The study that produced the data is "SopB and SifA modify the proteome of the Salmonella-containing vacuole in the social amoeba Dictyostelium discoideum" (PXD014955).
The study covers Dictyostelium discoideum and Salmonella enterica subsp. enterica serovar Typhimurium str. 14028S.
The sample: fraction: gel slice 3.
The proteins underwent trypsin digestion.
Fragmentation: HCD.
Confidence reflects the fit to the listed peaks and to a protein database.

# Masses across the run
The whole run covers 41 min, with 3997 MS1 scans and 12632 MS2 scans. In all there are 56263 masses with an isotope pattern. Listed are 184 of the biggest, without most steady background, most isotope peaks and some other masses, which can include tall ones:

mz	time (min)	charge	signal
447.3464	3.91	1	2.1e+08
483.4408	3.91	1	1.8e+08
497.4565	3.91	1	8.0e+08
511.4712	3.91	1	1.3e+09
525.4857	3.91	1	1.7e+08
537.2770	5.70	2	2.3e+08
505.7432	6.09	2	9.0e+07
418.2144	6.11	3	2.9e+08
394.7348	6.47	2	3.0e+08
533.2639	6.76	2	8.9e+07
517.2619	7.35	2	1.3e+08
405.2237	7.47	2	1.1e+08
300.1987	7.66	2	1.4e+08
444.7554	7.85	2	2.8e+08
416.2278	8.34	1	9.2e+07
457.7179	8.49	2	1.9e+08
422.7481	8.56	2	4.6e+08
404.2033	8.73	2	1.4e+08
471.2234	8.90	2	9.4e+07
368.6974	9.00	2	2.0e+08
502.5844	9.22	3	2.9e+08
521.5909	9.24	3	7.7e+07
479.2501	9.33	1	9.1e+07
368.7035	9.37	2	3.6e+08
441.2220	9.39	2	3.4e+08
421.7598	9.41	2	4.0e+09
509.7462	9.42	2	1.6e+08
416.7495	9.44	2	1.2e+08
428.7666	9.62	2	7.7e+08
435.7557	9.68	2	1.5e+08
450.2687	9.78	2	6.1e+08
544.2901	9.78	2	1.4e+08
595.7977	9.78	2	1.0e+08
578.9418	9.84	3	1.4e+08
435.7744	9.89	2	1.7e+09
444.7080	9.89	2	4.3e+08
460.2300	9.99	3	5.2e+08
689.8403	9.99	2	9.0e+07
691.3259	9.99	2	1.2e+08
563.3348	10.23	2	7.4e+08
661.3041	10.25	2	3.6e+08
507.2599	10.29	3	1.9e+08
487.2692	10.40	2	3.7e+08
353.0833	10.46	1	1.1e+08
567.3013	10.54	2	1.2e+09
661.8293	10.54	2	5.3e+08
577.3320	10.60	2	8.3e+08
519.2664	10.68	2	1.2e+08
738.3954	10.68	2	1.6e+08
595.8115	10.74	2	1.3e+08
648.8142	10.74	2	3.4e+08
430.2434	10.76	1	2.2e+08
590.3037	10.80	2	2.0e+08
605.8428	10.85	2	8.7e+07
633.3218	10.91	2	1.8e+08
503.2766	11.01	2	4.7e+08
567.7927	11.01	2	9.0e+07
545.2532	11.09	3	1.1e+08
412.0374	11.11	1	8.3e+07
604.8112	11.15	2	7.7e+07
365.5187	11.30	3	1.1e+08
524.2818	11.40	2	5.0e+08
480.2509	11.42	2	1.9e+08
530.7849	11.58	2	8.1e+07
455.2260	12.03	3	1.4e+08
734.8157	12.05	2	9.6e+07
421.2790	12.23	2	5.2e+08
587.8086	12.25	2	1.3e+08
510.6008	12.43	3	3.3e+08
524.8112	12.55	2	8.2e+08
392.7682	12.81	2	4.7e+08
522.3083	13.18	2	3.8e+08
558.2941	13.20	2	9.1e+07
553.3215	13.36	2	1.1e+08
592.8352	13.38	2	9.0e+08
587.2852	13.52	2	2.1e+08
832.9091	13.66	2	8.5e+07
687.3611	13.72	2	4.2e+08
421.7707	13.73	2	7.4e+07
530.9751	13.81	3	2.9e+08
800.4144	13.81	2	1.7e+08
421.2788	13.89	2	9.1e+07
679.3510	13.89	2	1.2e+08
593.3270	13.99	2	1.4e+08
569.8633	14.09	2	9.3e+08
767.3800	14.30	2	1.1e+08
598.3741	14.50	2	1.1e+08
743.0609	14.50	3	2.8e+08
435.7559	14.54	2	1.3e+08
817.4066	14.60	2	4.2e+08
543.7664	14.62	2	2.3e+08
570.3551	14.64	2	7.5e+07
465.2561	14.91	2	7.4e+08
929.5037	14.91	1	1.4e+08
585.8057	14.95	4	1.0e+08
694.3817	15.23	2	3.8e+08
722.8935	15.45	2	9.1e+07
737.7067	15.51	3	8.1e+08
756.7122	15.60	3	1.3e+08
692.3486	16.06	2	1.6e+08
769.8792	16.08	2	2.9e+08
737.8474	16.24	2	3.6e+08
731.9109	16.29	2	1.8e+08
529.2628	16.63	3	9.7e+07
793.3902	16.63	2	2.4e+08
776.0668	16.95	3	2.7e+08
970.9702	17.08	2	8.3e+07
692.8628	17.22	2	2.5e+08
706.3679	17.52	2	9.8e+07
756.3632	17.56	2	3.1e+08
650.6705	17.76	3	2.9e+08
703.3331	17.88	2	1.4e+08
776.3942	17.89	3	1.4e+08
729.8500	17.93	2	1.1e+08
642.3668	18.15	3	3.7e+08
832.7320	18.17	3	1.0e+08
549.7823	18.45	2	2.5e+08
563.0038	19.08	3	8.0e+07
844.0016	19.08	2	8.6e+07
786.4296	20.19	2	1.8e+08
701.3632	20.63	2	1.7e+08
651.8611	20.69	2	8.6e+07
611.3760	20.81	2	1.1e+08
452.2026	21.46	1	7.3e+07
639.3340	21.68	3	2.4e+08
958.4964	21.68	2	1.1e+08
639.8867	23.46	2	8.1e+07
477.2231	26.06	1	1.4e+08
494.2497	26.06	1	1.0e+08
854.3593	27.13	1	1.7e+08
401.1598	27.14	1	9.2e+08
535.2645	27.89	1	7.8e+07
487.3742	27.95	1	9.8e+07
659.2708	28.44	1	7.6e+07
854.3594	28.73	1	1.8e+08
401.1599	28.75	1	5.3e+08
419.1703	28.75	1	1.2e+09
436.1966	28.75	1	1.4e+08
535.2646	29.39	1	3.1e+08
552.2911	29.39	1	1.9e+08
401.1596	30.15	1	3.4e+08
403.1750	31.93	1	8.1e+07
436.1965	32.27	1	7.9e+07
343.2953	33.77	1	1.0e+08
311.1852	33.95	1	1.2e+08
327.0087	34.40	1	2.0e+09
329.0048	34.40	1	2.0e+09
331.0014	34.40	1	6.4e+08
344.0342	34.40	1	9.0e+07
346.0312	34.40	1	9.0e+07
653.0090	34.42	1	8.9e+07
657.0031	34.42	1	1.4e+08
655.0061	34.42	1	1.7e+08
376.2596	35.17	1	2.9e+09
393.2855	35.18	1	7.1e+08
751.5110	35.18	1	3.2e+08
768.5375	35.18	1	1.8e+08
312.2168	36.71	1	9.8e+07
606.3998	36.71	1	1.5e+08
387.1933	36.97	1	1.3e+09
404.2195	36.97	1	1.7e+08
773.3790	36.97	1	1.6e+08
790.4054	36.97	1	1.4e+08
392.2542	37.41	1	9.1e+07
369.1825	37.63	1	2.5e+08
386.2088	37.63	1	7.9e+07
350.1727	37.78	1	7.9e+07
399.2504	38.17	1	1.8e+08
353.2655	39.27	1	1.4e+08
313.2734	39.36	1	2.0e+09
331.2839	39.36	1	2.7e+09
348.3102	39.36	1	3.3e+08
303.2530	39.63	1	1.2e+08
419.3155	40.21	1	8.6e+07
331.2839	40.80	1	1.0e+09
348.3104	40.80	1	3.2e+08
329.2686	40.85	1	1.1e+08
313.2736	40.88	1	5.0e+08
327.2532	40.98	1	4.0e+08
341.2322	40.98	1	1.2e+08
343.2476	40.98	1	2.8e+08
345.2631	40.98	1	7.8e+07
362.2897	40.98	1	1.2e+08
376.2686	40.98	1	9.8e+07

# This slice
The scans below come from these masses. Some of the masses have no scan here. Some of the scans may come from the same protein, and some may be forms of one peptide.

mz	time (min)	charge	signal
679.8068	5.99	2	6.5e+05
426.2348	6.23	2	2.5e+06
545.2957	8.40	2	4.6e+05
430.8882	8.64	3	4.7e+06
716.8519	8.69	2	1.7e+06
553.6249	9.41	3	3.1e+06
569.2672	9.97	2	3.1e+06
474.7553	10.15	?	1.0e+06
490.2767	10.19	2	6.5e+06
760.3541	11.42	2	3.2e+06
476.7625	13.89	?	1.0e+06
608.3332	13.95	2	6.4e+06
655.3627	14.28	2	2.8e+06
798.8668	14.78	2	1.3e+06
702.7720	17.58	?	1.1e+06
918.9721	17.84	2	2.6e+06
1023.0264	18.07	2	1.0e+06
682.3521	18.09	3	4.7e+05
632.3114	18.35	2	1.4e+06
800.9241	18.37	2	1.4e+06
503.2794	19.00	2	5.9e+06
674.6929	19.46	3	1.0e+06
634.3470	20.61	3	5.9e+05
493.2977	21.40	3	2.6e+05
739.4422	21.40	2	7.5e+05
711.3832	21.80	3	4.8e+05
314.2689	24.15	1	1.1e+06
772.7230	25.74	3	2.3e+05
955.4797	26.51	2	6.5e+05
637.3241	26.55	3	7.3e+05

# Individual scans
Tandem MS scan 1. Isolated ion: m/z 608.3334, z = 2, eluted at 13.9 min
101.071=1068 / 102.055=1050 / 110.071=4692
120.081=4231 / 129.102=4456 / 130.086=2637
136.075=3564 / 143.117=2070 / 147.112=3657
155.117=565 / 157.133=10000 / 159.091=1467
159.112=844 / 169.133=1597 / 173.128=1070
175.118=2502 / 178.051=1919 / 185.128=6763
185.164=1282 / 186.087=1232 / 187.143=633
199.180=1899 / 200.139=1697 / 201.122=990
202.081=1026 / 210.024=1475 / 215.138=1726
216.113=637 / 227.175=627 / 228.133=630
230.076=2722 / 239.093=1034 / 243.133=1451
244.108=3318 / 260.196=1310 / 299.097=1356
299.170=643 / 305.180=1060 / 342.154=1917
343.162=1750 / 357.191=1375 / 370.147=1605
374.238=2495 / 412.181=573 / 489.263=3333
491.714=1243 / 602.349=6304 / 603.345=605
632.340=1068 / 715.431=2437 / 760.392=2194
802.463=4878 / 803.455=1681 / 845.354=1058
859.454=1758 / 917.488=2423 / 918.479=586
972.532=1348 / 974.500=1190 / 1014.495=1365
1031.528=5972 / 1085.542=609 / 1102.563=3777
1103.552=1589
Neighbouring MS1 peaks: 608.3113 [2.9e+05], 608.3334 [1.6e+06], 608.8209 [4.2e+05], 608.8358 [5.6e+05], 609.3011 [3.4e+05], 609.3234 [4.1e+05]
Best match: IANDSILDNLK
Reliability: 99%
Annotated peaks: y1 (147.112), y2 (260.196), y3 (374.238), y4 (489.263), y5 (602.349), y6 (715.431), y7 (802.463), y8 (917.488), y9 (1031.528), y10 (1102.563), b2 (185.128), b3 (299.170), y1-H2O (129.102), y1-NH3 (130.086), y10-NH3 (1085.542), a2 (157.133), internal SI-CO (173.128), internal AN (186.087), internal IL-CO (199.180), internal NL-CO (200.139), internal SI (201.122), internal ND-CO (202.081), internal IL (227.175), internal NL (228.133), internal ND (230.076), internal LDN (343.162)

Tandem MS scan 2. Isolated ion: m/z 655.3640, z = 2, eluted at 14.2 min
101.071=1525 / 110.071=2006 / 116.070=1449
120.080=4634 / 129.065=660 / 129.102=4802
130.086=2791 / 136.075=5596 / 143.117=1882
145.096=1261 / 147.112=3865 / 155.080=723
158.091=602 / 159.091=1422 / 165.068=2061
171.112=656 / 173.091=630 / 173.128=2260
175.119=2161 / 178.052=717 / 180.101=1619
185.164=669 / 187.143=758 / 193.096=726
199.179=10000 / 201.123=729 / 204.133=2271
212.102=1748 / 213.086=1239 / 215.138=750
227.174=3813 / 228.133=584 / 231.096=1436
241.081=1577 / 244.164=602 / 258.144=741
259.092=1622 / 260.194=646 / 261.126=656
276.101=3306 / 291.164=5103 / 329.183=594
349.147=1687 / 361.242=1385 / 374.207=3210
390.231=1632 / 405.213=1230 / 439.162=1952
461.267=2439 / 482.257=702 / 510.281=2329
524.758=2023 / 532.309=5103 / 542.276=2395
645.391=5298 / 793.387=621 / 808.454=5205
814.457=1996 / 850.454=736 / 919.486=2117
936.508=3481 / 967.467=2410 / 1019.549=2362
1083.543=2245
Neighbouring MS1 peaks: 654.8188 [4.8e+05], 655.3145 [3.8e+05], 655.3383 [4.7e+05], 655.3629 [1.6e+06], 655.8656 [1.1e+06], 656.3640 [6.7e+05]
Best match: LIM(+15.99)QYIAAVSGK
Reliability: 99%
Annotated peaks: y1 (147.112), y2 (204.133), y3 (291.164), y4 (390.231), y5 (461.267), y6 (532.309), y7 (645.391), y8 (808.454), y9 (936.508), y10 (1083.543), y10^2+ (542.276), b2 (227.174), b3 (374.207), b9 (1019.549), y1-H2O (129.102), y1-NH3 (130.086), y6-NH3^2+ (258.144), y9-NH3 (919.486), a2 (199.179), internal AV-CO (143.117), internal AV (171.112), internal IM(+15.99) (261.126), internal M(+15.99)Q (276.101), internal AAVS (329.183), internal QYI (405.213), internal M(+15.99)QY (439.162), Imm-Q (101.071), Imm-Y (136.075)

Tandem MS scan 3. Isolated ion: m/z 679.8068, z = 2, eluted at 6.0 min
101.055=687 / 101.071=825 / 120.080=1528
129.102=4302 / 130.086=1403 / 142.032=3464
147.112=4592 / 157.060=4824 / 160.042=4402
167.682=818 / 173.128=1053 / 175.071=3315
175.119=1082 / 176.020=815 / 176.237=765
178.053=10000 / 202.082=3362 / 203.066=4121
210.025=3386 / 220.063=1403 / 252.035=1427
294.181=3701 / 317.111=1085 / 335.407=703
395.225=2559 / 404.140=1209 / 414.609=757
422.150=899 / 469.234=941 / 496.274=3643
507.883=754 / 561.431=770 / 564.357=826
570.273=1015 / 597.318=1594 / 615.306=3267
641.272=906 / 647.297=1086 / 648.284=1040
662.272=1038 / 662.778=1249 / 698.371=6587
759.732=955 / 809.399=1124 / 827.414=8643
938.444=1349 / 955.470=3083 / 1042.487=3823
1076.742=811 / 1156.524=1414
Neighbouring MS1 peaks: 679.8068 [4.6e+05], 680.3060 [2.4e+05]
Best match: SDNSQETTTTFK
Reliability: 99%
Annotated peaks: y1 (147.112), y2 (294.181), y3 (395.225), y4 (496.274), y5 (597.318), y6 (698.371), y7 (827.414), y8 (955.470), y9 (1042.487), b2 (203.066), b3 (317.111), b4 (404.140), y1-H2O (129.102), y1-NH3 (130.086), y7-H2O (809.399), y8-NH3 (938.444), y8-H2O^2+ (469.234), y10-NH3^2+ (570.273), a2 (175.071), internal NS (202.082), Imm-Q (101.071), Imm-F (120.080)

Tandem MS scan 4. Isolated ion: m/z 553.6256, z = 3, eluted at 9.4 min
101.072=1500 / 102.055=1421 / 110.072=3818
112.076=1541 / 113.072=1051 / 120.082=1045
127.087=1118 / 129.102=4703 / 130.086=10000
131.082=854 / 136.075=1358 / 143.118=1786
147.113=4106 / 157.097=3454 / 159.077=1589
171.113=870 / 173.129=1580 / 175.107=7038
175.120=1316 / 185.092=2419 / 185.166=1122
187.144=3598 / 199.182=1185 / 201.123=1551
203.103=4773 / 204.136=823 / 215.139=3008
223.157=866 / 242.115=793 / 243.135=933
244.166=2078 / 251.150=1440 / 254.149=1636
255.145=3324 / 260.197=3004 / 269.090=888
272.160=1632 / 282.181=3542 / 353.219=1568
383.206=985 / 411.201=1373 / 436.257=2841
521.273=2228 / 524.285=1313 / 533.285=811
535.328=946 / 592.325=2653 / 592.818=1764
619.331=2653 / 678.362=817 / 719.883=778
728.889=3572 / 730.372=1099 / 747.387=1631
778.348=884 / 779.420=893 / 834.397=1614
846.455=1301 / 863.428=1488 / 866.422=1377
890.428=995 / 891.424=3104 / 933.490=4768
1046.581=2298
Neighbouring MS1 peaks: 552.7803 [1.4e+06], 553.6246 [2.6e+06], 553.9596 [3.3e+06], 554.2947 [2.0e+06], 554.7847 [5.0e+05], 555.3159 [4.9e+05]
Best match: TTTTAHLSVQTEELK
Reliability: 99%
Annotated peaks: y1 (147.113), y2 (260.197), y5 (619.331), y6 (747.387), y7 (846.455), y8 (933.490), y9 (1046.581), y10^2+ (592.325), y12^2+ (678.362), y13^2+ (728.889), y14^2+ (779.420), b2 (203.103), y1-H2O (129.102), y1-NH3 (130.086), y6-NH3 (730.372), y13-H2O^2+ (719.883), b2-H2O (185.092), a2 (175.107), internal LS-CO (173.129), internal LS (201.123), internal EL-CO (215.139), internal HL-CO (223.157), internal EL (243.135), internal HL (251.150), internal TTAH (411.201), Imm-Q (101.072), Imm-E (102.055), Imm-H (110.072)

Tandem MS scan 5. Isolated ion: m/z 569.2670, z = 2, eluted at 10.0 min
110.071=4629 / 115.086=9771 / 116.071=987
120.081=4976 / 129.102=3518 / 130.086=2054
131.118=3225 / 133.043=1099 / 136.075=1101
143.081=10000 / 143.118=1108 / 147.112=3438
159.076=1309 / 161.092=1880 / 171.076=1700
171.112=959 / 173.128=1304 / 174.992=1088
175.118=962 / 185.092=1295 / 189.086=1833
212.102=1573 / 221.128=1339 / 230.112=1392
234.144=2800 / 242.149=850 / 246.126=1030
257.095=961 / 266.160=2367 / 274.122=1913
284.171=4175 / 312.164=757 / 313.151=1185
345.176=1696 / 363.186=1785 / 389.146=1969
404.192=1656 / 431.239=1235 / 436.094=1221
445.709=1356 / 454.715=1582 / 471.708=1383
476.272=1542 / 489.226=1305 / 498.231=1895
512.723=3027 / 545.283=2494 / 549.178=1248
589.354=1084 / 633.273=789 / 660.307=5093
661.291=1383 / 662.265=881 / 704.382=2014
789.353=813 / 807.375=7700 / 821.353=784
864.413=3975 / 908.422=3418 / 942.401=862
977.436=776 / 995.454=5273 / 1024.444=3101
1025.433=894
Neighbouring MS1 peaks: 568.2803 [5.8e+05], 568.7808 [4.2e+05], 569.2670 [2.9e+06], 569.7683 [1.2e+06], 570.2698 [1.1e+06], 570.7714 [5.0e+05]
Best match: IC(+57.02)C(+57.02)DLIESK
Reliability: 99%
Annotated peaks: y1 (147.112), y2 (234.144), y3 (363.186), y4 (476.272), y5 (589.354), y6 (704.382), y7 (864.413), y8 (1024.444), y8^2+ (512.723), b2 (274.122), b4 (549.178), b5 (662.265), y1-H2O (129.102), y1-NH3 (130.086), y3-H2O (345.176), a2 (246.126), internal C(+57.02)DL (389.146), internal C(+57.02)C(+57.02)D (436.094), Imm-C(cam) (133.043)

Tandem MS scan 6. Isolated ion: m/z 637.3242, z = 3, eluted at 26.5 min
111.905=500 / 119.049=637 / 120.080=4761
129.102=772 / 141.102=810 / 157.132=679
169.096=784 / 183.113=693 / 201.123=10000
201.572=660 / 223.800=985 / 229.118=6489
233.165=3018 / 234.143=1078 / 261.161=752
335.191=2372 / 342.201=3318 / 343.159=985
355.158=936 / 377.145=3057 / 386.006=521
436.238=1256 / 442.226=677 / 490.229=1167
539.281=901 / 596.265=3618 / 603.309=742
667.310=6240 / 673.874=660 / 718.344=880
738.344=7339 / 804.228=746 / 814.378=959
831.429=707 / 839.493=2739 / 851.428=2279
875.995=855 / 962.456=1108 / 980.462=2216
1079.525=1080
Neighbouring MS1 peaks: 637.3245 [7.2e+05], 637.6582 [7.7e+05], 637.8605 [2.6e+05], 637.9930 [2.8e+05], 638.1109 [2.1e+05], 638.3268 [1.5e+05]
Best match: DLLFNDLVELAAC(+57.02)TTSK
Reliability: 99%
Annotated peaks: y2 (234.143), y3 (335.191), y4 (436.238), y5 (596.265), y6 (667.310), y7 (738.344), y8 (851.428), y9 (980.462), y10 (1079.525), b2 (229.118), b3 (342.201), b5 (603.309), b6 (718.344), b7 (831.429), y1-H2O (129.102), y9-H2O (962.456), a2 (201.123), internal NDL (343.159), internal FND (377.145), internal NDLV (442.226), internal LFND (490.229), Imm-F (120.080)

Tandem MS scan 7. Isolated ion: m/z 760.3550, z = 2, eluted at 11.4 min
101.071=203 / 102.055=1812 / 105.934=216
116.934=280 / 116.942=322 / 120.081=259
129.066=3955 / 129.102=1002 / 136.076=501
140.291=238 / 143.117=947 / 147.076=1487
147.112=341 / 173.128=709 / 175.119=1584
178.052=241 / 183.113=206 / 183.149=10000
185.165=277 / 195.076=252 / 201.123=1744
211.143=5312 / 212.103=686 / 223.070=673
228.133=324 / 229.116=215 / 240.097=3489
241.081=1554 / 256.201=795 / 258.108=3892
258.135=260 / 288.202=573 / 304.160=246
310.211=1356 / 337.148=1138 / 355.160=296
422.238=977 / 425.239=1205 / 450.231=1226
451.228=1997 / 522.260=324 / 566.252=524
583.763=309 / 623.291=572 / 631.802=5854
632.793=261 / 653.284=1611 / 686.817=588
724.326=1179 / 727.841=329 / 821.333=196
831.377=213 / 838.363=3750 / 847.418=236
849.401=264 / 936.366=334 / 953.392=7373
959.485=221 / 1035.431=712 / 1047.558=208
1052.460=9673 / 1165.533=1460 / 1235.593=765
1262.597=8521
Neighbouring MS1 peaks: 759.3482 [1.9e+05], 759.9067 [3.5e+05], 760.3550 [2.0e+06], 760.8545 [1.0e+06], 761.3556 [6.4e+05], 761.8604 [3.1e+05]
Best match: EQPIVDNASDFER
Reliability: 99%
Annotated peaks: y1 (175.119), y2 (304.160), y3 (451.228), y4 (566.252), y5 (653.284), y6 (724.326), y7 (838.363), y8 (953.392), y9 (1052.460), y10 (1165.533), y11 (1262.597), y11^2+ (631.802), b2 (258.108), b3 (355.160), y7-NH3 (821.333), y8-NH3 (936.366), y9-NH3 (1035.431), y11-NH3^2+ (623.291), y12-H2O^2+ (686.817), b2-H2O (240.097), b2-NH3 (241.081), b3-H2O (337.148), b4-H2O (450.231), b8-H2O (849.401), a1 (102.055), internal PI-CO (183.149), internal PI (211.143), internal PIV (310.211), internal PIVD (425.239), Imm-Q (101.071), Imm-F (120.081)

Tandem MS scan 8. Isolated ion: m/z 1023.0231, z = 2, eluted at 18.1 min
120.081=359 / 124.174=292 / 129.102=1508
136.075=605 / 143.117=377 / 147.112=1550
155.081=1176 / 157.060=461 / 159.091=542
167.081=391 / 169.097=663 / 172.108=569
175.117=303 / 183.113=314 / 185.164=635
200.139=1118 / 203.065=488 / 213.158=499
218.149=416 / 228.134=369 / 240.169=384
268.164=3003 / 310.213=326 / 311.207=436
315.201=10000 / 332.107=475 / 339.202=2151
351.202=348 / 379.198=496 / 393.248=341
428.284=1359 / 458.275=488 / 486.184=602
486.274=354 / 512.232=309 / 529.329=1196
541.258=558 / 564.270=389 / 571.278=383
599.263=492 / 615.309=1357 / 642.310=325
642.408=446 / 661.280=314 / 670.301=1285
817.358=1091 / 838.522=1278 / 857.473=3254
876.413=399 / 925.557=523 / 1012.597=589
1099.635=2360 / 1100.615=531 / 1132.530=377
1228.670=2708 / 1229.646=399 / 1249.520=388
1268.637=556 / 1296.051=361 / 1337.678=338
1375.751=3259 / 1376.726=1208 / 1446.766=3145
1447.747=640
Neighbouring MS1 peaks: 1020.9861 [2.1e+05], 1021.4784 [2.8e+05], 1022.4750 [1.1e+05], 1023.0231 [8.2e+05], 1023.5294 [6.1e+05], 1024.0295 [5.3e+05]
Best match: SDEPGLAFESSSPVITIPAK
Reliability: 99%
Annotated peaks: y1 (147.112), y2 (218.149), y3 (315.201), y4 (428.284), y5 (529.329), y6 (642.408), y9 (925.557), y10 (1012.597), y11 (1099.635), y12 (1228.670), y13 (1375.751), y14 (1446.766), y17^2+ (857.473), b2 (203.065), b3 (332.107), b5 (486.184), b6 (599.263), b7 (670.301), b8 (817.358), y1-H2O (129.102), y2-H2O (200.139), a7 (642.310), internal PG (155.081), internal PA (169.097), internal VI-CO (185.164), internal VI (213.158), internal PGL (268.164), internal PVI (310.213), internal PGLA (339.202), internal PGLAFE (615.309), Imm-F (120.081)

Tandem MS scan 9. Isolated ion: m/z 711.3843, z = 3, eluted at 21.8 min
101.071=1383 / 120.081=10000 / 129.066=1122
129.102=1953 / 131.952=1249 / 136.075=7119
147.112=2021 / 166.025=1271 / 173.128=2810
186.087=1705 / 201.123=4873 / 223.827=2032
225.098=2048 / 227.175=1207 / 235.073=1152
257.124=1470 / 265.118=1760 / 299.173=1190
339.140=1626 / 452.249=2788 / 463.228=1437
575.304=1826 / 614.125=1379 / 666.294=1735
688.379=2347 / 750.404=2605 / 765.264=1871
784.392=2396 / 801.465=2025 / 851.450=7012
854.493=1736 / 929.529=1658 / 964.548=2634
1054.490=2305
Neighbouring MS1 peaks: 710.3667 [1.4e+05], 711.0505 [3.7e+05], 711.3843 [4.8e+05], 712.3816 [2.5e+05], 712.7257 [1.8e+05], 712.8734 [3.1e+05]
Best match: SHNPFTLAGQLITANLFTGK isolated at M+2
Reliability: 90%
Annotated peaks: y1 (147.112), y4 (452.249), y7 (750.404), y9 (964.548), b2 (225.098), b3 (339.140), b9^2+ (463.228), y1-H2O (129.102), b6-H2O (666.294), internal AG (129.066), internal GQ (186.087), internal LI (227.175), internal AGQ (257.124), Imm-Q (101.071), Imm-F (120.081)

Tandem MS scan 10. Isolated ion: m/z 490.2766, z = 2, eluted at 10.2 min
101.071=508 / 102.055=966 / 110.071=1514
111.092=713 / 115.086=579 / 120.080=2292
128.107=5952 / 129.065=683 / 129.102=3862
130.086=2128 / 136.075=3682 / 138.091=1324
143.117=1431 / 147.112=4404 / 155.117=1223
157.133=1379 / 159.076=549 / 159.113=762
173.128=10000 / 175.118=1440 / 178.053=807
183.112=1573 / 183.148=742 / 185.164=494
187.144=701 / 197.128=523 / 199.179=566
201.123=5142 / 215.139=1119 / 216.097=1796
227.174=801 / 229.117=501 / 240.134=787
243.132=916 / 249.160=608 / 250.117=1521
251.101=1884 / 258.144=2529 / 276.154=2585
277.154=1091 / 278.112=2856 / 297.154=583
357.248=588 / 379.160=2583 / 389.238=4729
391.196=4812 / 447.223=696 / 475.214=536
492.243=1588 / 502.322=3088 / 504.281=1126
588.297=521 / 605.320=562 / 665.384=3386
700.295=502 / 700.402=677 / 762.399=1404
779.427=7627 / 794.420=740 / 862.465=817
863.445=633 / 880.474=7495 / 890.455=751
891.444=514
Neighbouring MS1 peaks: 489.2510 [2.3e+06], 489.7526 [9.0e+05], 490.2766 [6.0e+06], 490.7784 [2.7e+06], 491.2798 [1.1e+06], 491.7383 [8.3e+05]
Best match: VTNYLLEK
Reliability: 99%
Annotated peaks: y1 (147.112), y2 (276.154), y3 (389.238), y4 (502.322), y5 (665.384), y6 (779.427), y7 (880.474), b2 (201.123), y1-H2O (129.102), y1-NH3 (130.086), y2-H2O (258.144), y6-NH3 (762.399), y7-H2O (862.465), y7-NH3 (863.445), b2-H2O (183.112), b3-H2O (297.154), a2 (173.128), internal LL-CO (199.179), internal LE-CO (215.139), internal TN (216.097), internal LL (227.174), internal LE (243.132), internal YL-CO (249.160), internal NY-CO (250.117), internal YL (277.154), internal NY (278.112), internal TNY (379.160), internal NYL (391.196), internal TNYL (492.243), internal NYLL (504.281), Imm-E (102.055), Imm-Y (136.075)

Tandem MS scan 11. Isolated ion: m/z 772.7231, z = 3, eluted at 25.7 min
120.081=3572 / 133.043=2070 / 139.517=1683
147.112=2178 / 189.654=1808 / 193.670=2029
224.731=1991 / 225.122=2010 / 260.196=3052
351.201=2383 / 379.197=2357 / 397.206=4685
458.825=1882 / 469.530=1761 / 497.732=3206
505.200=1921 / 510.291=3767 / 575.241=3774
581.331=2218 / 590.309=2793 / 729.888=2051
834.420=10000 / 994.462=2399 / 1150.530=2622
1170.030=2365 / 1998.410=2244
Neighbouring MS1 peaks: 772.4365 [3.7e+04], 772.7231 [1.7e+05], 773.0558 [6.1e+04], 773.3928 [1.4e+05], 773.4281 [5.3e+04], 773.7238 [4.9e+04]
Best match: (-17.03)-QVSVLAATLANDGVC(+57.02)PFSQDLK
Reliability: 90%
Annotated peaks: y1 (147.112), y2 (260.196), y5 (590.309), y7 (834.420), y8 (994.462), y8^2+ (497.732), y10 (1150.530), b4 (397.206), b5 (510.291), b6 (581.331), b4-H2O (379.197), internal PFSQD (575.241), Imm-F (120.081), Imm-C(cam) (133.043)

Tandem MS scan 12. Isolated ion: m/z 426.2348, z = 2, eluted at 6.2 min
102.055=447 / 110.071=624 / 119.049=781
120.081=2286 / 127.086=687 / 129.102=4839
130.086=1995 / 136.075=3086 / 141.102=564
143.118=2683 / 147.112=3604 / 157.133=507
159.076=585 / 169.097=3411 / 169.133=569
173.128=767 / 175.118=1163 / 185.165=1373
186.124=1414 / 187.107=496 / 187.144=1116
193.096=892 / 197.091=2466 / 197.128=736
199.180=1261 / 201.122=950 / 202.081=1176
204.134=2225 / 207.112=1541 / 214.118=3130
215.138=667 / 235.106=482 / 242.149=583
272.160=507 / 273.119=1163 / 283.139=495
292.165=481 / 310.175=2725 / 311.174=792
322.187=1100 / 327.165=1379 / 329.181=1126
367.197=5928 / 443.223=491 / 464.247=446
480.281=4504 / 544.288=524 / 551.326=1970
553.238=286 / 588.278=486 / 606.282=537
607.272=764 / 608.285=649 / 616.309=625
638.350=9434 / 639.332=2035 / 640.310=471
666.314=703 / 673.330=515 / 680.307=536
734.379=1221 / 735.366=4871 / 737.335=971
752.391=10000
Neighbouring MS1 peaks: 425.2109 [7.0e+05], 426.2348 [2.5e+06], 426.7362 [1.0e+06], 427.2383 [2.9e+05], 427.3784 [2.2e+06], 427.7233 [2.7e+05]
Best match: VNSALGYK
Reliability: 99%
Annotated peaks: y1 (147.112), y2 (310.175), y3 (367.197), y4 (480.281), y6 (638.350), y7 (752.391), b2 (214.118), y1-H2O (129.102), y1-NH3 (130.086), y2-H2O (292.165), y7-H2O (734.379), y7-NH3 (735.366), b2-NH3 (197.091), b3-H2O (283.139), a2 (186.124), internal SA (159.076), internal NS (202.081), internal ALG (242.149), internal SAL (272.160), internal NSA (273.119), internal SALG (329.181), Imm-Y (136.075)

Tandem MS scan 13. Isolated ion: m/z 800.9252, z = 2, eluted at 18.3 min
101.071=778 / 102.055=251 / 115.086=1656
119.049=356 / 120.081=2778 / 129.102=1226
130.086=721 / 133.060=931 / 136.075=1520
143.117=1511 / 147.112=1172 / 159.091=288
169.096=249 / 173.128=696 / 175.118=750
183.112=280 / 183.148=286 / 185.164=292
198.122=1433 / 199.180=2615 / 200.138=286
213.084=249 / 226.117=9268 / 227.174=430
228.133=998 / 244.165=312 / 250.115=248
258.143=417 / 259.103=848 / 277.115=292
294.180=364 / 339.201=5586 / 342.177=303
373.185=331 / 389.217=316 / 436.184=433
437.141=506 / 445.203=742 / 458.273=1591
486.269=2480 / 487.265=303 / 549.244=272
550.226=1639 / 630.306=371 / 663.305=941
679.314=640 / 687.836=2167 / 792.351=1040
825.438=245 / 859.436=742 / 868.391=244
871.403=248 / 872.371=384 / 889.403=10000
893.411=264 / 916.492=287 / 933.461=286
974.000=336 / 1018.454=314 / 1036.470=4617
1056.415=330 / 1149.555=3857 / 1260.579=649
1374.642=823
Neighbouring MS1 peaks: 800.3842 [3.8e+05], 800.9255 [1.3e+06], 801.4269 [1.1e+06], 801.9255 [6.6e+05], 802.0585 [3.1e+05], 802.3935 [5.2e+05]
Best match: LIPQLFPEINC(+57.02)EK
Reliability: 99%
Annotated peaks: y1 (147.112), y3 (436.184), y4 (550.226), y5 (663.305), y6 (792.351), y7 (889.403), y7^2+ (445.203), y8 (1036.470), y9 (1149.555), y11^2+ (687.836), b2 (227.174), y1-H2O (129.102), y1-NH3 (130.086), y2-H2O (258.143), y7-NH3 (872.371), y8-H2O (1018.454), y10-NH3 (1260.579), y10-H2O^2+ (630.306), a2 (199.180), internal PQ-CO (198.122), internal IN-CO (200.138), internal PQ (226.117), internal IN (228.133), internal IPQ (339.201), internal QLF (389.217), internal PQLF (486.269), Imm-Q (101.071), Imm-E (102.055), Imm-F (120.081)

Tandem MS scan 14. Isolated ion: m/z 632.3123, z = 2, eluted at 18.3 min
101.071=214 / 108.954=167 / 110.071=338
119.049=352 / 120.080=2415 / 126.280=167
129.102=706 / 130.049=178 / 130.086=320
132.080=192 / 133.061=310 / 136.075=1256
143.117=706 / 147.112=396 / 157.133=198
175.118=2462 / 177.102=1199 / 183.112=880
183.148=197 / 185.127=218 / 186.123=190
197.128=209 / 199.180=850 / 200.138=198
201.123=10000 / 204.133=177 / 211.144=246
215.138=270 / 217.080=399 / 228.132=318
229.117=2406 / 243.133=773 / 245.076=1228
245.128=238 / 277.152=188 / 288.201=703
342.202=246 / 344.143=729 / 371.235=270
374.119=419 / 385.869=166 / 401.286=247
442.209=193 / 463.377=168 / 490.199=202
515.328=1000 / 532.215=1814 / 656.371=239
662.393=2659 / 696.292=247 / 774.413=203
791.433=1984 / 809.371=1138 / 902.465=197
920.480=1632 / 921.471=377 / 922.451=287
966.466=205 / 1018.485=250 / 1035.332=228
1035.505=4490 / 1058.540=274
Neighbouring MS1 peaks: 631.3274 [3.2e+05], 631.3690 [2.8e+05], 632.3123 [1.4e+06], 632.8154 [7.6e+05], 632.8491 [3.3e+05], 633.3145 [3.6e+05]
Best match: DLDEEFNLIR
Reliability: 99%
Annotated peaks: y1 (175.118), y2 (288.201), y3 (401.286), y4 (515.328), y5 (662.393), y6 (791.433), y7 (920.480), y8 (1035.505), b2 (229.117), b3 (344.143), y6-NH3 (774.413), y7-H2O (902.465), y8-NH3 (1018.485), a2 (201.123), internal NL-CO (200.138), internal DE-CO (217.080), internal NL (228.132), internal DE (245.076), internal DEE (374.119), Imm-F (120.080)

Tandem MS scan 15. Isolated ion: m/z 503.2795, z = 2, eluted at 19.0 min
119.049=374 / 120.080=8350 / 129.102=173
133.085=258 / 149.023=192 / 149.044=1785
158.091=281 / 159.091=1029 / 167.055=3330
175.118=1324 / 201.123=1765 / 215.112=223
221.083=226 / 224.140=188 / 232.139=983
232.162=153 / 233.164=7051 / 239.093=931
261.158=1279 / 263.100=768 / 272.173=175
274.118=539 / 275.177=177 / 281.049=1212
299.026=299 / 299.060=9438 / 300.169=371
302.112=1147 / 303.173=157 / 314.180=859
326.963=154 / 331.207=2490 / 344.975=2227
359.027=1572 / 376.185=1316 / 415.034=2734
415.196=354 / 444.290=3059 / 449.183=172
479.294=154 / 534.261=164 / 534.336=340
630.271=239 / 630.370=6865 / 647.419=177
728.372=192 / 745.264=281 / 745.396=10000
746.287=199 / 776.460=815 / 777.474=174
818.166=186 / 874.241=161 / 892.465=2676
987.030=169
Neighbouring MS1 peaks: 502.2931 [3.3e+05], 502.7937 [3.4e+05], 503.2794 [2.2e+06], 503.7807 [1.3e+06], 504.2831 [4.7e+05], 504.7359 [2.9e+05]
Best match: LFDWIVGR
Reliability: 99%
Annotated peaks: y1 (175.118), y2 (232.139), y3 (331.207), y4 (444.290), y5 (630.370), y6 (745.396), y7 (892.465), b2 (261.158), b3 (376.185), y1-NH3 (158.091), y2-NH3 (215.112), y3-NH3 (314.180), y6-NH3 (728.372), a2 (233.164), internal FD (263.100), internal WI-CO (272.173), internal DW-CO (274.118), internal WI (300.169), internal DW (302.112), internal DWI (415.196), internal FDW (449.183), Imm-F (120.080), Imm-W (159.091)

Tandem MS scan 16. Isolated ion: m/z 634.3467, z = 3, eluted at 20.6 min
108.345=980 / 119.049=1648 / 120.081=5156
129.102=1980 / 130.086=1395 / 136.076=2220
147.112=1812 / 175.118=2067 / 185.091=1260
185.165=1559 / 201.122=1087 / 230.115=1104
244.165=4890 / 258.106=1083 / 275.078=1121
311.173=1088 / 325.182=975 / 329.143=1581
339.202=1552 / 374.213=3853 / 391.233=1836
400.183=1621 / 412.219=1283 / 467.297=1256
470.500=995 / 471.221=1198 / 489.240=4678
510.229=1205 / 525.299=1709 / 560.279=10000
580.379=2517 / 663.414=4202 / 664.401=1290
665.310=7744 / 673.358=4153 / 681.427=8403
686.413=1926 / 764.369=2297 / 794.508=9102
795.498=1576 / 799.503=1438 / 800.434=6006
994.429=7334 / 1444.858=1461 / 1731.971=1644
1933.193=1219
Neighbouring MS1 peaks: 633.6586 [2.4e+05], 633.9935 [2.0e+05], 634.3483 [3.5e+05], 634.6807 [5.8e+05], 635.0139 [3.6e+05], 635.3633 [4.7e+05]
Best match: KPAGILTILDDVC(+57.02)NFPK
Reliability: 99%
Annotated peaks: y1 (147.112), y2 (244.165), y3 (391.233), y5 (665.310), y6 (764.369), y8 (994.429), b5 (467.297), b6 (580.379), b7 (681.427), b8 (794.508), y1-H2O (129.102), y1-NH3 (130.086), b7-H2O (663.414), b7-NH3 (664.401), internal C(+57.02)N (275.078), internal PAGI (339.202), Imm-F (120.081)

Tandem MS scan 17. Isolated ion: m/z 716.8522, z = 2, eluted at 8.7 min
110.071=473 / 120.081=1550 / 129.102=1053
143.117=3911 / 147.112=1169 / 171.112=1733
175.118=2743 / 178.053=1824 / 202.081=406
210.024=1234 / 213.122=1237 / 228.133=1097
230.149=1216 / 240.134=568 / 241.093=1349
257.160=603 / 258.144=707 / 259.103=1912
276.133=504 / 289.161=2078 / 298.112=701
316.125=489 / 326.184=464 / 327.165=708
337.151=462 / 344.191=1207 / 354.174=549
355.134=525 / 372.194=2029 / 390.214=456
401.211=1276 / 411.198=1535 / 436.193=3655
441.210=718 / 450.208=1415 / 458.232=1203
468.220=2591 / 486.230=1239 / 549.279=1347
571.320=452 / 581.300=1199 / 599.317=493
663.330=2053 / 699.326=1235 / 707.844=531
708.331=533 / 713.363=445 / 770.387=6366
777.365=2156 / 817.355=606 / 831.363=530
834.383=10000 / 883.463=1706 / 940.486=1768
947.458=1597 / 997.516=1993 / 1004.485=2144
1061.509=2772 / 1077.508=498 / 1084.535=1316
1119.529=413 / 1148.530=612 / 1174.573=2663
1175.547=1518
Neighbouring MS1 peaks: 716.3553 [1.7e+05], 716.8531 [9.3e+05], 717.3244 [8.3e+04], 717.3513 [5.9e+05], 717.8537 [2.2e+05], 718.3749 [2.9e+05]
Best match: LGGGSGGLGNNIM(+15.99)NR
Reliability: 99%
Annotated peaks: y1 (175.118), y2 (289.161), y3 (436.193), y4 (549.279), y5 (663.330), y6 (777.365), y7 (834.383), y8 (947.458), y9 (1004.485), y10 (1061.509), y11 (1148.530), b2 (171.112), b3 (228.133), b5 (372.194), b7 (486.230), b8 (599.317), b10 (770.387), b12 (997.516), y6-CH4SO (713.363), y7-NH3 (817.355), y9-CH4SO (940.486), b5-H2O (354.174), b6-H2O (411.198), b7-H2O (468.220), b8-H2O (581.300), a2 (143.117), a5 (344.191), a7 (458.232), a8 (571.320), p-H2O^2+ (707.844), p-NH3^2+ (708.331), internal GGS (202.081), internal GGGS (259.103)

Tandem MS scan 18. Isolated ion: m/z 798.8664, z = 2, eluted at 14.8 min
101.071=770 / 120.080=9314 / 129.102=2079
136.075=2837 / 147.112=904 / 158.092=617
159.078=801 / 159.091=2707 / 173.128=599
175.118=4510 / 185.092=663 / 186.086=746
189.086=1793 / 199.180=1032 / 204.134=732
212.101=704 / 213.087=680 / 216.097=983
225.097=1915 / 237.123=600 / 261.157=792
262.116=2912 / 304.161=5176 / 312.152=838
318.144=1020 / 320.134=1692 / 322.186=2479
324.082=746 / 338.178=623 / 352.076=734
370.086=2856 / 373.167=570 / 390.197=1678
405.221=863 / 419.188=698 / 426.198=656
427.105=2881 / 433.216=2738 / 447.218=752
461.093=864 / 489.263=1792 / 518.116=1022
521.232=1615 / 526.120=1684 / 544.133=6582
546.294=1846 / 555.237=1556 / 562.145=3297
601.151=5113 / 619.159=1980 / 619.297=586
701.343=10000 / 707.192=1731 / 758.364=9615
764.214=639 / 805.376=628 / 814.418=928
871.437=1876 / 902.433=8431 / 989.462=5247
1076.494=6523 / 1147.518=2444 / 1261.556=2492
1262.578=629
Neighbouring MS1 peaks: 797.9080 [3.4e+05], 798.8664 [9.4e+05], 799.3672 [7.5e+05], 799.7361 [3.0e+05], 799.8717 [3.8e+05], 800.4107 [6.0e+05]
Best match: STFNASSPWSIDER
Reliability: 99%
Annotated peaks: y1 (175.118), y2 (304.161), y3 (419.188), y5 (619.297), y6 (805.376), y7 (902.433), y8 (989.462), y9 (1076.494), y10 (1147.518), y11 (1261.556), b2 (189.086), b5 (521.232), y1-NH3 (158.092), b3-H2O (318.144), Imm-F (120.080), Imm-W (159.091)

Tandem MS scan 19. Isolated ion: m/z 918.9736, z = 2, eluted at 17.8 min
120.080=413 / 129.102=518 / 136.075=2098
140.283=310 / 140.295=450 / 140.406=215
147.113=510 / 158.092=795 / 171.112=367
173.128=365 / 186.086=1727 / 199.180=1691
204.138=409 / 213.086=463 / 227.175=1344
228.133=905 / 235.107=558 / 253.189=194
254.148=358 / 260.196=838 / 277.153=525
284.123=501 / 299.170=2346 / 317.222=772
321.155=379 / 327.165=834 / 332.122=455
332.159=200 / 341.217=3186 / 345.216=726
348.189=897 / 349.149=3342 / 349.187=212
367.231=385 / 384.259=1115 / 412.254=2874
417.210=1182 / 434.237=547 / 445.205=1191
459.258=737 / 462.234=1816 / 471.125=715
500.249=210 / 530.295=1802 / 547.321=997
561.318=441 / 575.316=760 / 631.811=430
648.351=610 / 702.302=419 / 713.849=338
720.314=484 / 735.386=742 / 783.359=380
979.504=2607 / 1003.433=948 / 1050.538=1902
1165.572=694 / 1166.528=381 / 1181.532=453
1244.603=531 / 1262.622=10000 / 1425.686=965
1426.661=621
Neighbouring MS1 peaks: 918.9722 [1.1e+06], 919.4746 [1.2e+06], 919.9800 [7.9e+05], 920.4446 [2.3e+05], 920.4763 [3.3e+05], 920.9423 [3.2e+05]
Best match: LLNAYPDAPFSSVSDLK
Reliability: 99%
Annotated peaks: y1 (147.113), y2 (260.196), y5 (561.318), y6 (648.351), y7 (735.386), y9 (979.504), y10 (1050.538), y11 (1165.572), y12 (1262.622), y12^2+ (631.811), y13 (1425.686), b2 (227.175), b3 (341.217), b4 (412.254), b5 (575.316), y1-H2O (129.102), y12-H2O (1244.603), a2 (199.180), a4 (384.259), a5 (547.321), internal NA-CO (158.092), internal NA (186.086), internal PD (213.086), internal LN (228.133), internal AY (235.107), internal PDA (284.123), internal LNA (299.170), internal AYP (332.159), internal NAY (349.149), internal LNAY (462.234), Imm-F (120.080), Imm-Y (136.075)

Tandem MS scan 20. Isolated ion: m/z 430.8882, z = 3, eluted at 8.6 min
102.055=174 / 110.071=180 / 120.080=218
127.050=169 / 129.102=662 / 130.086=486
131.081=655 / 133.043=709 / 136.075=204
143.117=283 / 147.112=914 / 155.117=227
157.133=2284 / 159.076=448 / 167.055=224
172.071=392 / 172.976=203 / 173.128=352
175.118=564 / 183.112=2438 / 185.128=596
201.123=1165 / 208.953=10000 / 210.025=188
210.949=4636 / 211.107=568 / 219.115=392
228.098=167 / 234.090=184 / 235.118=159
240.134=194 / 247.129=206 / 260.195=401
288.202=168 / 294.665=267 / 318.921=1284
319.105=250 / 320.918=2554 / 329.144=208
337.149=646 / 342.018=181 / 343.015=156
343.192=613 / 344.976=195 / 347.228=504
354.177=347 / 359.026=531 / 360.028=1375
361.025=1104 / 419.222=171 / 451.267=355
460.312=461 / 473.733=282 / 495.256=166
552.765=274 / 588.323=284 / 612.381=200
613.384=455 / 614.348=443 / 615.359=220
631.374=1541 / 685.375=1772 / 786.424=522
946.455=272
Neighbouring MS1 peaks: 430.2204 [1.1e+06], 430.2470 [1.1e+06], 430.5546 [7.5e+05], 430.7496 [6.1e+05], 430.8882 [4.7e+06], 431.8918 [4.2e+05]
Best match: ALSAC(+57.02)TPHYIR isolated at M+2
Reliability: 98%
Annotated peaks: y1 (175.118), y2 (288.202), y3 (451.267), y4 (588.323), y4^2+ (294.665), y5 (685.375), y6 (786.424), y7 (946.455), y7^2+ (473.733), y9^2+ (552.765), b2 (185.128), a2 (157.133), Imm-H (110.071), Imm-C(cam) (133.043), Imm-Y (136.075)

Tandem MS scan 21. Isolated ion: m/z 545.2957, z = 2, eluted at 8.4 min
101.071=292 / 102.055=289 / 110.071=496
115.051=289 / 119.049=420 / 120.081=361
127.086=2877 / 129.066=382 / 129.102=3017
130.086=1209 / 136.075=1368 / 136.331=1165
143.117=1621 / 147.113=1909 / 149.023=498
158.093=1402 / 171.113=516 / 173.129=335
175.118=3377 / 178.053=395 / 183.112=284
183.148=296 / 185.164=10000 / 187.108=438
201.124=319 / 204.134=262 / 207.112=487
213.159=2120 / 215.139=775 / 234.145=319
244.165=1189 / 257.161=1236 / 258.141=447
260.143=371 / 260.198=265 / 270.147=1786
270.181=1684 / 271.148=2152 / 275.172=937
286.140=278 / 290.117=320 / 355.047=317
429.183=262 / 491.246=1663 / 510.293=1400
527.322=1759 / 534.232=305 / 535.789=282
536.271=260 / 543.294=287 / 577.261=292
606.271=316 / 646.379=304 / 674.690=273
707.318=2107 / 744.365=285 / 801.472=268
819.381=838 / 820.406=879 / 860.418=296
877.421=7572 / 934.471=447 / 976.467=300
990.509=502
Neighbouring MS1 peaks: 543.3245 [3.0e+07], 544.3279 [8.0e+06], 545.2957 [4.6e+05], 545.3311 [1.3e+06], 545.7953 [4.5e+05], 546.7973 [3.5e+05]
Best match: VIGLTDSEQK
Reliability: 90%
Annotated peaks: y1 (147.113), y2 (275.172), y4 (491.246), y5 (606.271), y6 (707.318), y7 (820.406), y8 (877.421), y9 (990.509), b2 (213.159), b3 (270.181), y1-H2O (129.102), y1-NH3 (130.086), y2-H2O (257.161), y2-NH3 (258.141), a2 (185.164), internal IG-CO (143.117), internal IG (171.113), internal LT (215.139), Imm-Q (101.071), Imm-E (102.055)

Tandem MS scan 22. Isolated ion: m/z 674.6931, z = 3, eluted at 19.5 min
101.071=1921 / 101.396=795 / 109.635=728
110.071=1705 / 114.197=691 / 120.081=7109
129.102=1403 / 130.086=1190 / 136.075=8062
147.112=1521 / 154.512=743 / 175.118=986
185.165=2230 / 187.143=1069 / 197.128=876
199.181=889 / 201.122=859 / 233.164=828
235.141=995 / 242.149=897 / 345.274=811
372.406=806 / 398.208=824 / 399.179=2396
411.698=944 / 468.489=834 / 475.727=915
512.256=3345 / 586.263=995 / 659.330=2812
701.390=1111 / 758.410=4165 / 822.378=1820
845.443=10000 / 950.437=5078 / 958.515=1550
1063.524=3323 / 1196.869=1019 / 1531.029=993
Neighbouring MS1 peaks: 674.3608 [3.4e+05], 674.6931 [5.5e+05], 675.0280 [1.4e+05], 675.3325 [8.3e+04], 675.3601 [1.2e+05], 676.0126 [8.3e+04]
Best match: NFHIFYQLLSGANQQLK isolated at M+1
Reliability: 99%
Annotated peaks: y1 (147.112), y6 (701.390), y7 (758.410), y8 (845.443), y9 (958.515), b3 (399.179), b4 (512.256), b5 (659.330), b6 (822.378), b6^2+ (411.698), b7 (950.437), b7^2+ (475.727), b8 (1063.524), y1-H2O (129.102), y1-NH3 (130.086), internal LS (201.122), internal QL (242.149), Imm-Q (101.071), Imm-H (110.071), Imm-F (120.081), Imm-Y (136.075)

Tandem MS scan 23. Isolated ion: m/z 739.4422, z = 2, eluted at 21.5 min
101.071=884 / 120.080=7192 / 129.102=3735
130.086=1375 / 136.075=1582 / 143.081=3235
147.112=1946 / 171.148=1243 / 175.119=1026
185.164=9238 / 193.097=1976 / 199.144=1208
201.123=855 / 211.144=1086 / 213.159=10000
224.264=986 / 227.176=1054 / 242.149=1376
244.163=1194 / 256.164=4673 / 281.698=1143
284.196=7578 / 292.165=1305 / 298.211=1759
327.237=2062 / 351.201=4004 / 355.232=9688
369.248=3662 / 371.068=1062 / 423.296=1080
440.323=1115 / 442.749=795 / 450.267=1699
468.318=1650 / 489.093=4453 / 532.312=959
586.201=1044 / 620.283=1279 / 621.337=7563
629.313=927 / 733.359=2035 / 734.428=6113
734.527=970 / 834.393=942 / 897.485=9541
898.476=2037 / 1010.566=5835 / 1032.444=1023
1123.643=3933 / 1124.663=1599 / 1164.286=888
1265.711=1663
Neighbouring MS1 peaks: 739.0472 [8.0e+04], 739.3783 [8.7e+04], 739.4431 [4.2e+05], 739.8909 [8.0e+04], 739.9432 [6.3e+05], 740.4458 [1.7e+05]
Best match: LVAAILYLGNVGFK
Reliability: 99%
Annotated peaks: y1 (147.112), y3 (351.201), y4 (450.267), y6 (621.337), y7 (734.428), y8 (897.485), y9 (1010.566), y10 (1123.643), y12 (1265.711), b2 (213.159), b3 (284.196), b4 (355.232), b5 (468.318), y1-H2O (129.102), y1-NH3 (130.086), a2 (185.164), a4 (327.237), a5 (440.323), internal AA (143.081), internal IL (227.176), internal VAA (242.149), internal AAI (256.164), internal AIL (298.211), internal AAIL (369.248), Imm-F (120.080), Imm-Y (136.075)

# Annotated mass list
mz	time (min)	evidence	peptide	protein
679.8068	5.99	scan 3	SDNSQETTTTFK	glutaminase (Q54DN5)
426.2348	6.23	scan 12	VNSALGYK	myoD
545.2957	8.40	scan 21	VIGLTDSEQK	myoD
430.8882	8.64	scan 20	ALSAC(+57.02)TPHYIR isolated at M+2	myoD
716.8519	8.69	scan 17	LGGGSGGLGNNIM(+15.99)NR	GYF domain-containing protein (Q54WZ1)
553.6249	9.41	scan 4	TTTTAHLSVQTEELK	GYF domain-containing protein (Q54WZ1)
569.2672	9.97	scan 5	IC(+57.02)C(+57.02)DLIESK	myoD
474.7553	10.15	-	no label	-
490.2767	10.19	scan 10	VTNYLLEK	myoD
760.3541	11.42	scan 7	EQPIVDNASDFER	GYF domain-containing protein (Q54WZ1)
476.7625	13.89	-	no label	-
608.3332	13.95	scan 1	IANDSILDNLK	myoD
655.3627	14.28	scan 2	LIM(+15.99)QYIAAVSGK	myoD
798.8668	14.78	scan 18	STFNASSPWSIDER	GYF domain-containing protein (Q54WZ1)
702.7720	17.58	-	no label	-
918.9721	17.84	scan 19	LLNAYPDAPFSSVSDLK	GYF domain-containing protein (Q54WZ1)
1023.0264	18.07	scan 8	SDEPGLAFESSSPVITIPAK	GYF domain-containing protein (Q54WZ1)
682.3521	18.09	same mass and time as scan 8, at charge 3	SDEPGLAFESSSPVITIPAK	GYF domain-containing protein (Q54WZ1)
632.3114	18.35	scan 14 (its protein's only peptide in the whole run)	DLDEEFNLIR	nop14 (rests on one peptide)
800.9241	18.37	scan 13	LIPQLFPEINC(+57.02)EK	myoD
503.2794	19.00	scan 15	LFDWIVGR	myoD
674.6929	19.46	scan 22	NFHIFYQLLSGANQQLK isolated at M+1	myoD
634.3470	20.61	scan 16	KPAGILTILDDVC(+57.02)NFPK	myoD
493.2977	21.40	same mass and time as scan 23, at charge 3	LVAAILYLGNVGFK	myoD
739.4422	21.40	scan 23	LVAAILYLGNVGFK	myoD
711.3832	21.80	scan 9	SHNPFTLAGQLITANLFTGK isolated at M+2	glutaminase (Q54DN5)
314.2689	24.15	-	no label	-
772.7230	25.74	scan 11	(-17.03)-QVSVLAATLANDGVC(+57.02)PFSQDLK	glutaminase (Q54DN5)
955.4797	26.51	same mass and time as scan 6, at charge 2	DLLFNDLVELAAC(+57.02)TTSK	myoD
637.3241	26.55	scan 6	DLLFNDLVELAAC(+57.02)TTSK	myoD

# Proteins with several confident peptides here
- Scans 1, 2, 5, 6, 10, 12, 13, 15, 16, 20, 21, 22 and 23: 13 peptides of Myosin ID heavy chain (myoD, P34109). These scans cover residues 18-28, 113-124, 178-185, 197-213, 253-262, 267-280, 358-373, 442-467, 519-548 and 570-580 of its 1109 residues.
- Scans 3, 9 and 11: 3 peptides of glutaminase (DDB_G0291984, Q54DN5). These scans cover residues 913-924, 1006-1025 and 1101-1122 of its 1222 residues.
- Scans 4, 7, 8, 17, 18 and 19: 6 peptides of GYF domain-containing protein (DDB_G0279309, Q54WZ1). These scans cover residues 226-240, 326-342, 762-776, 924-936, 976-989 and 1172-1191 of its 1208 residues.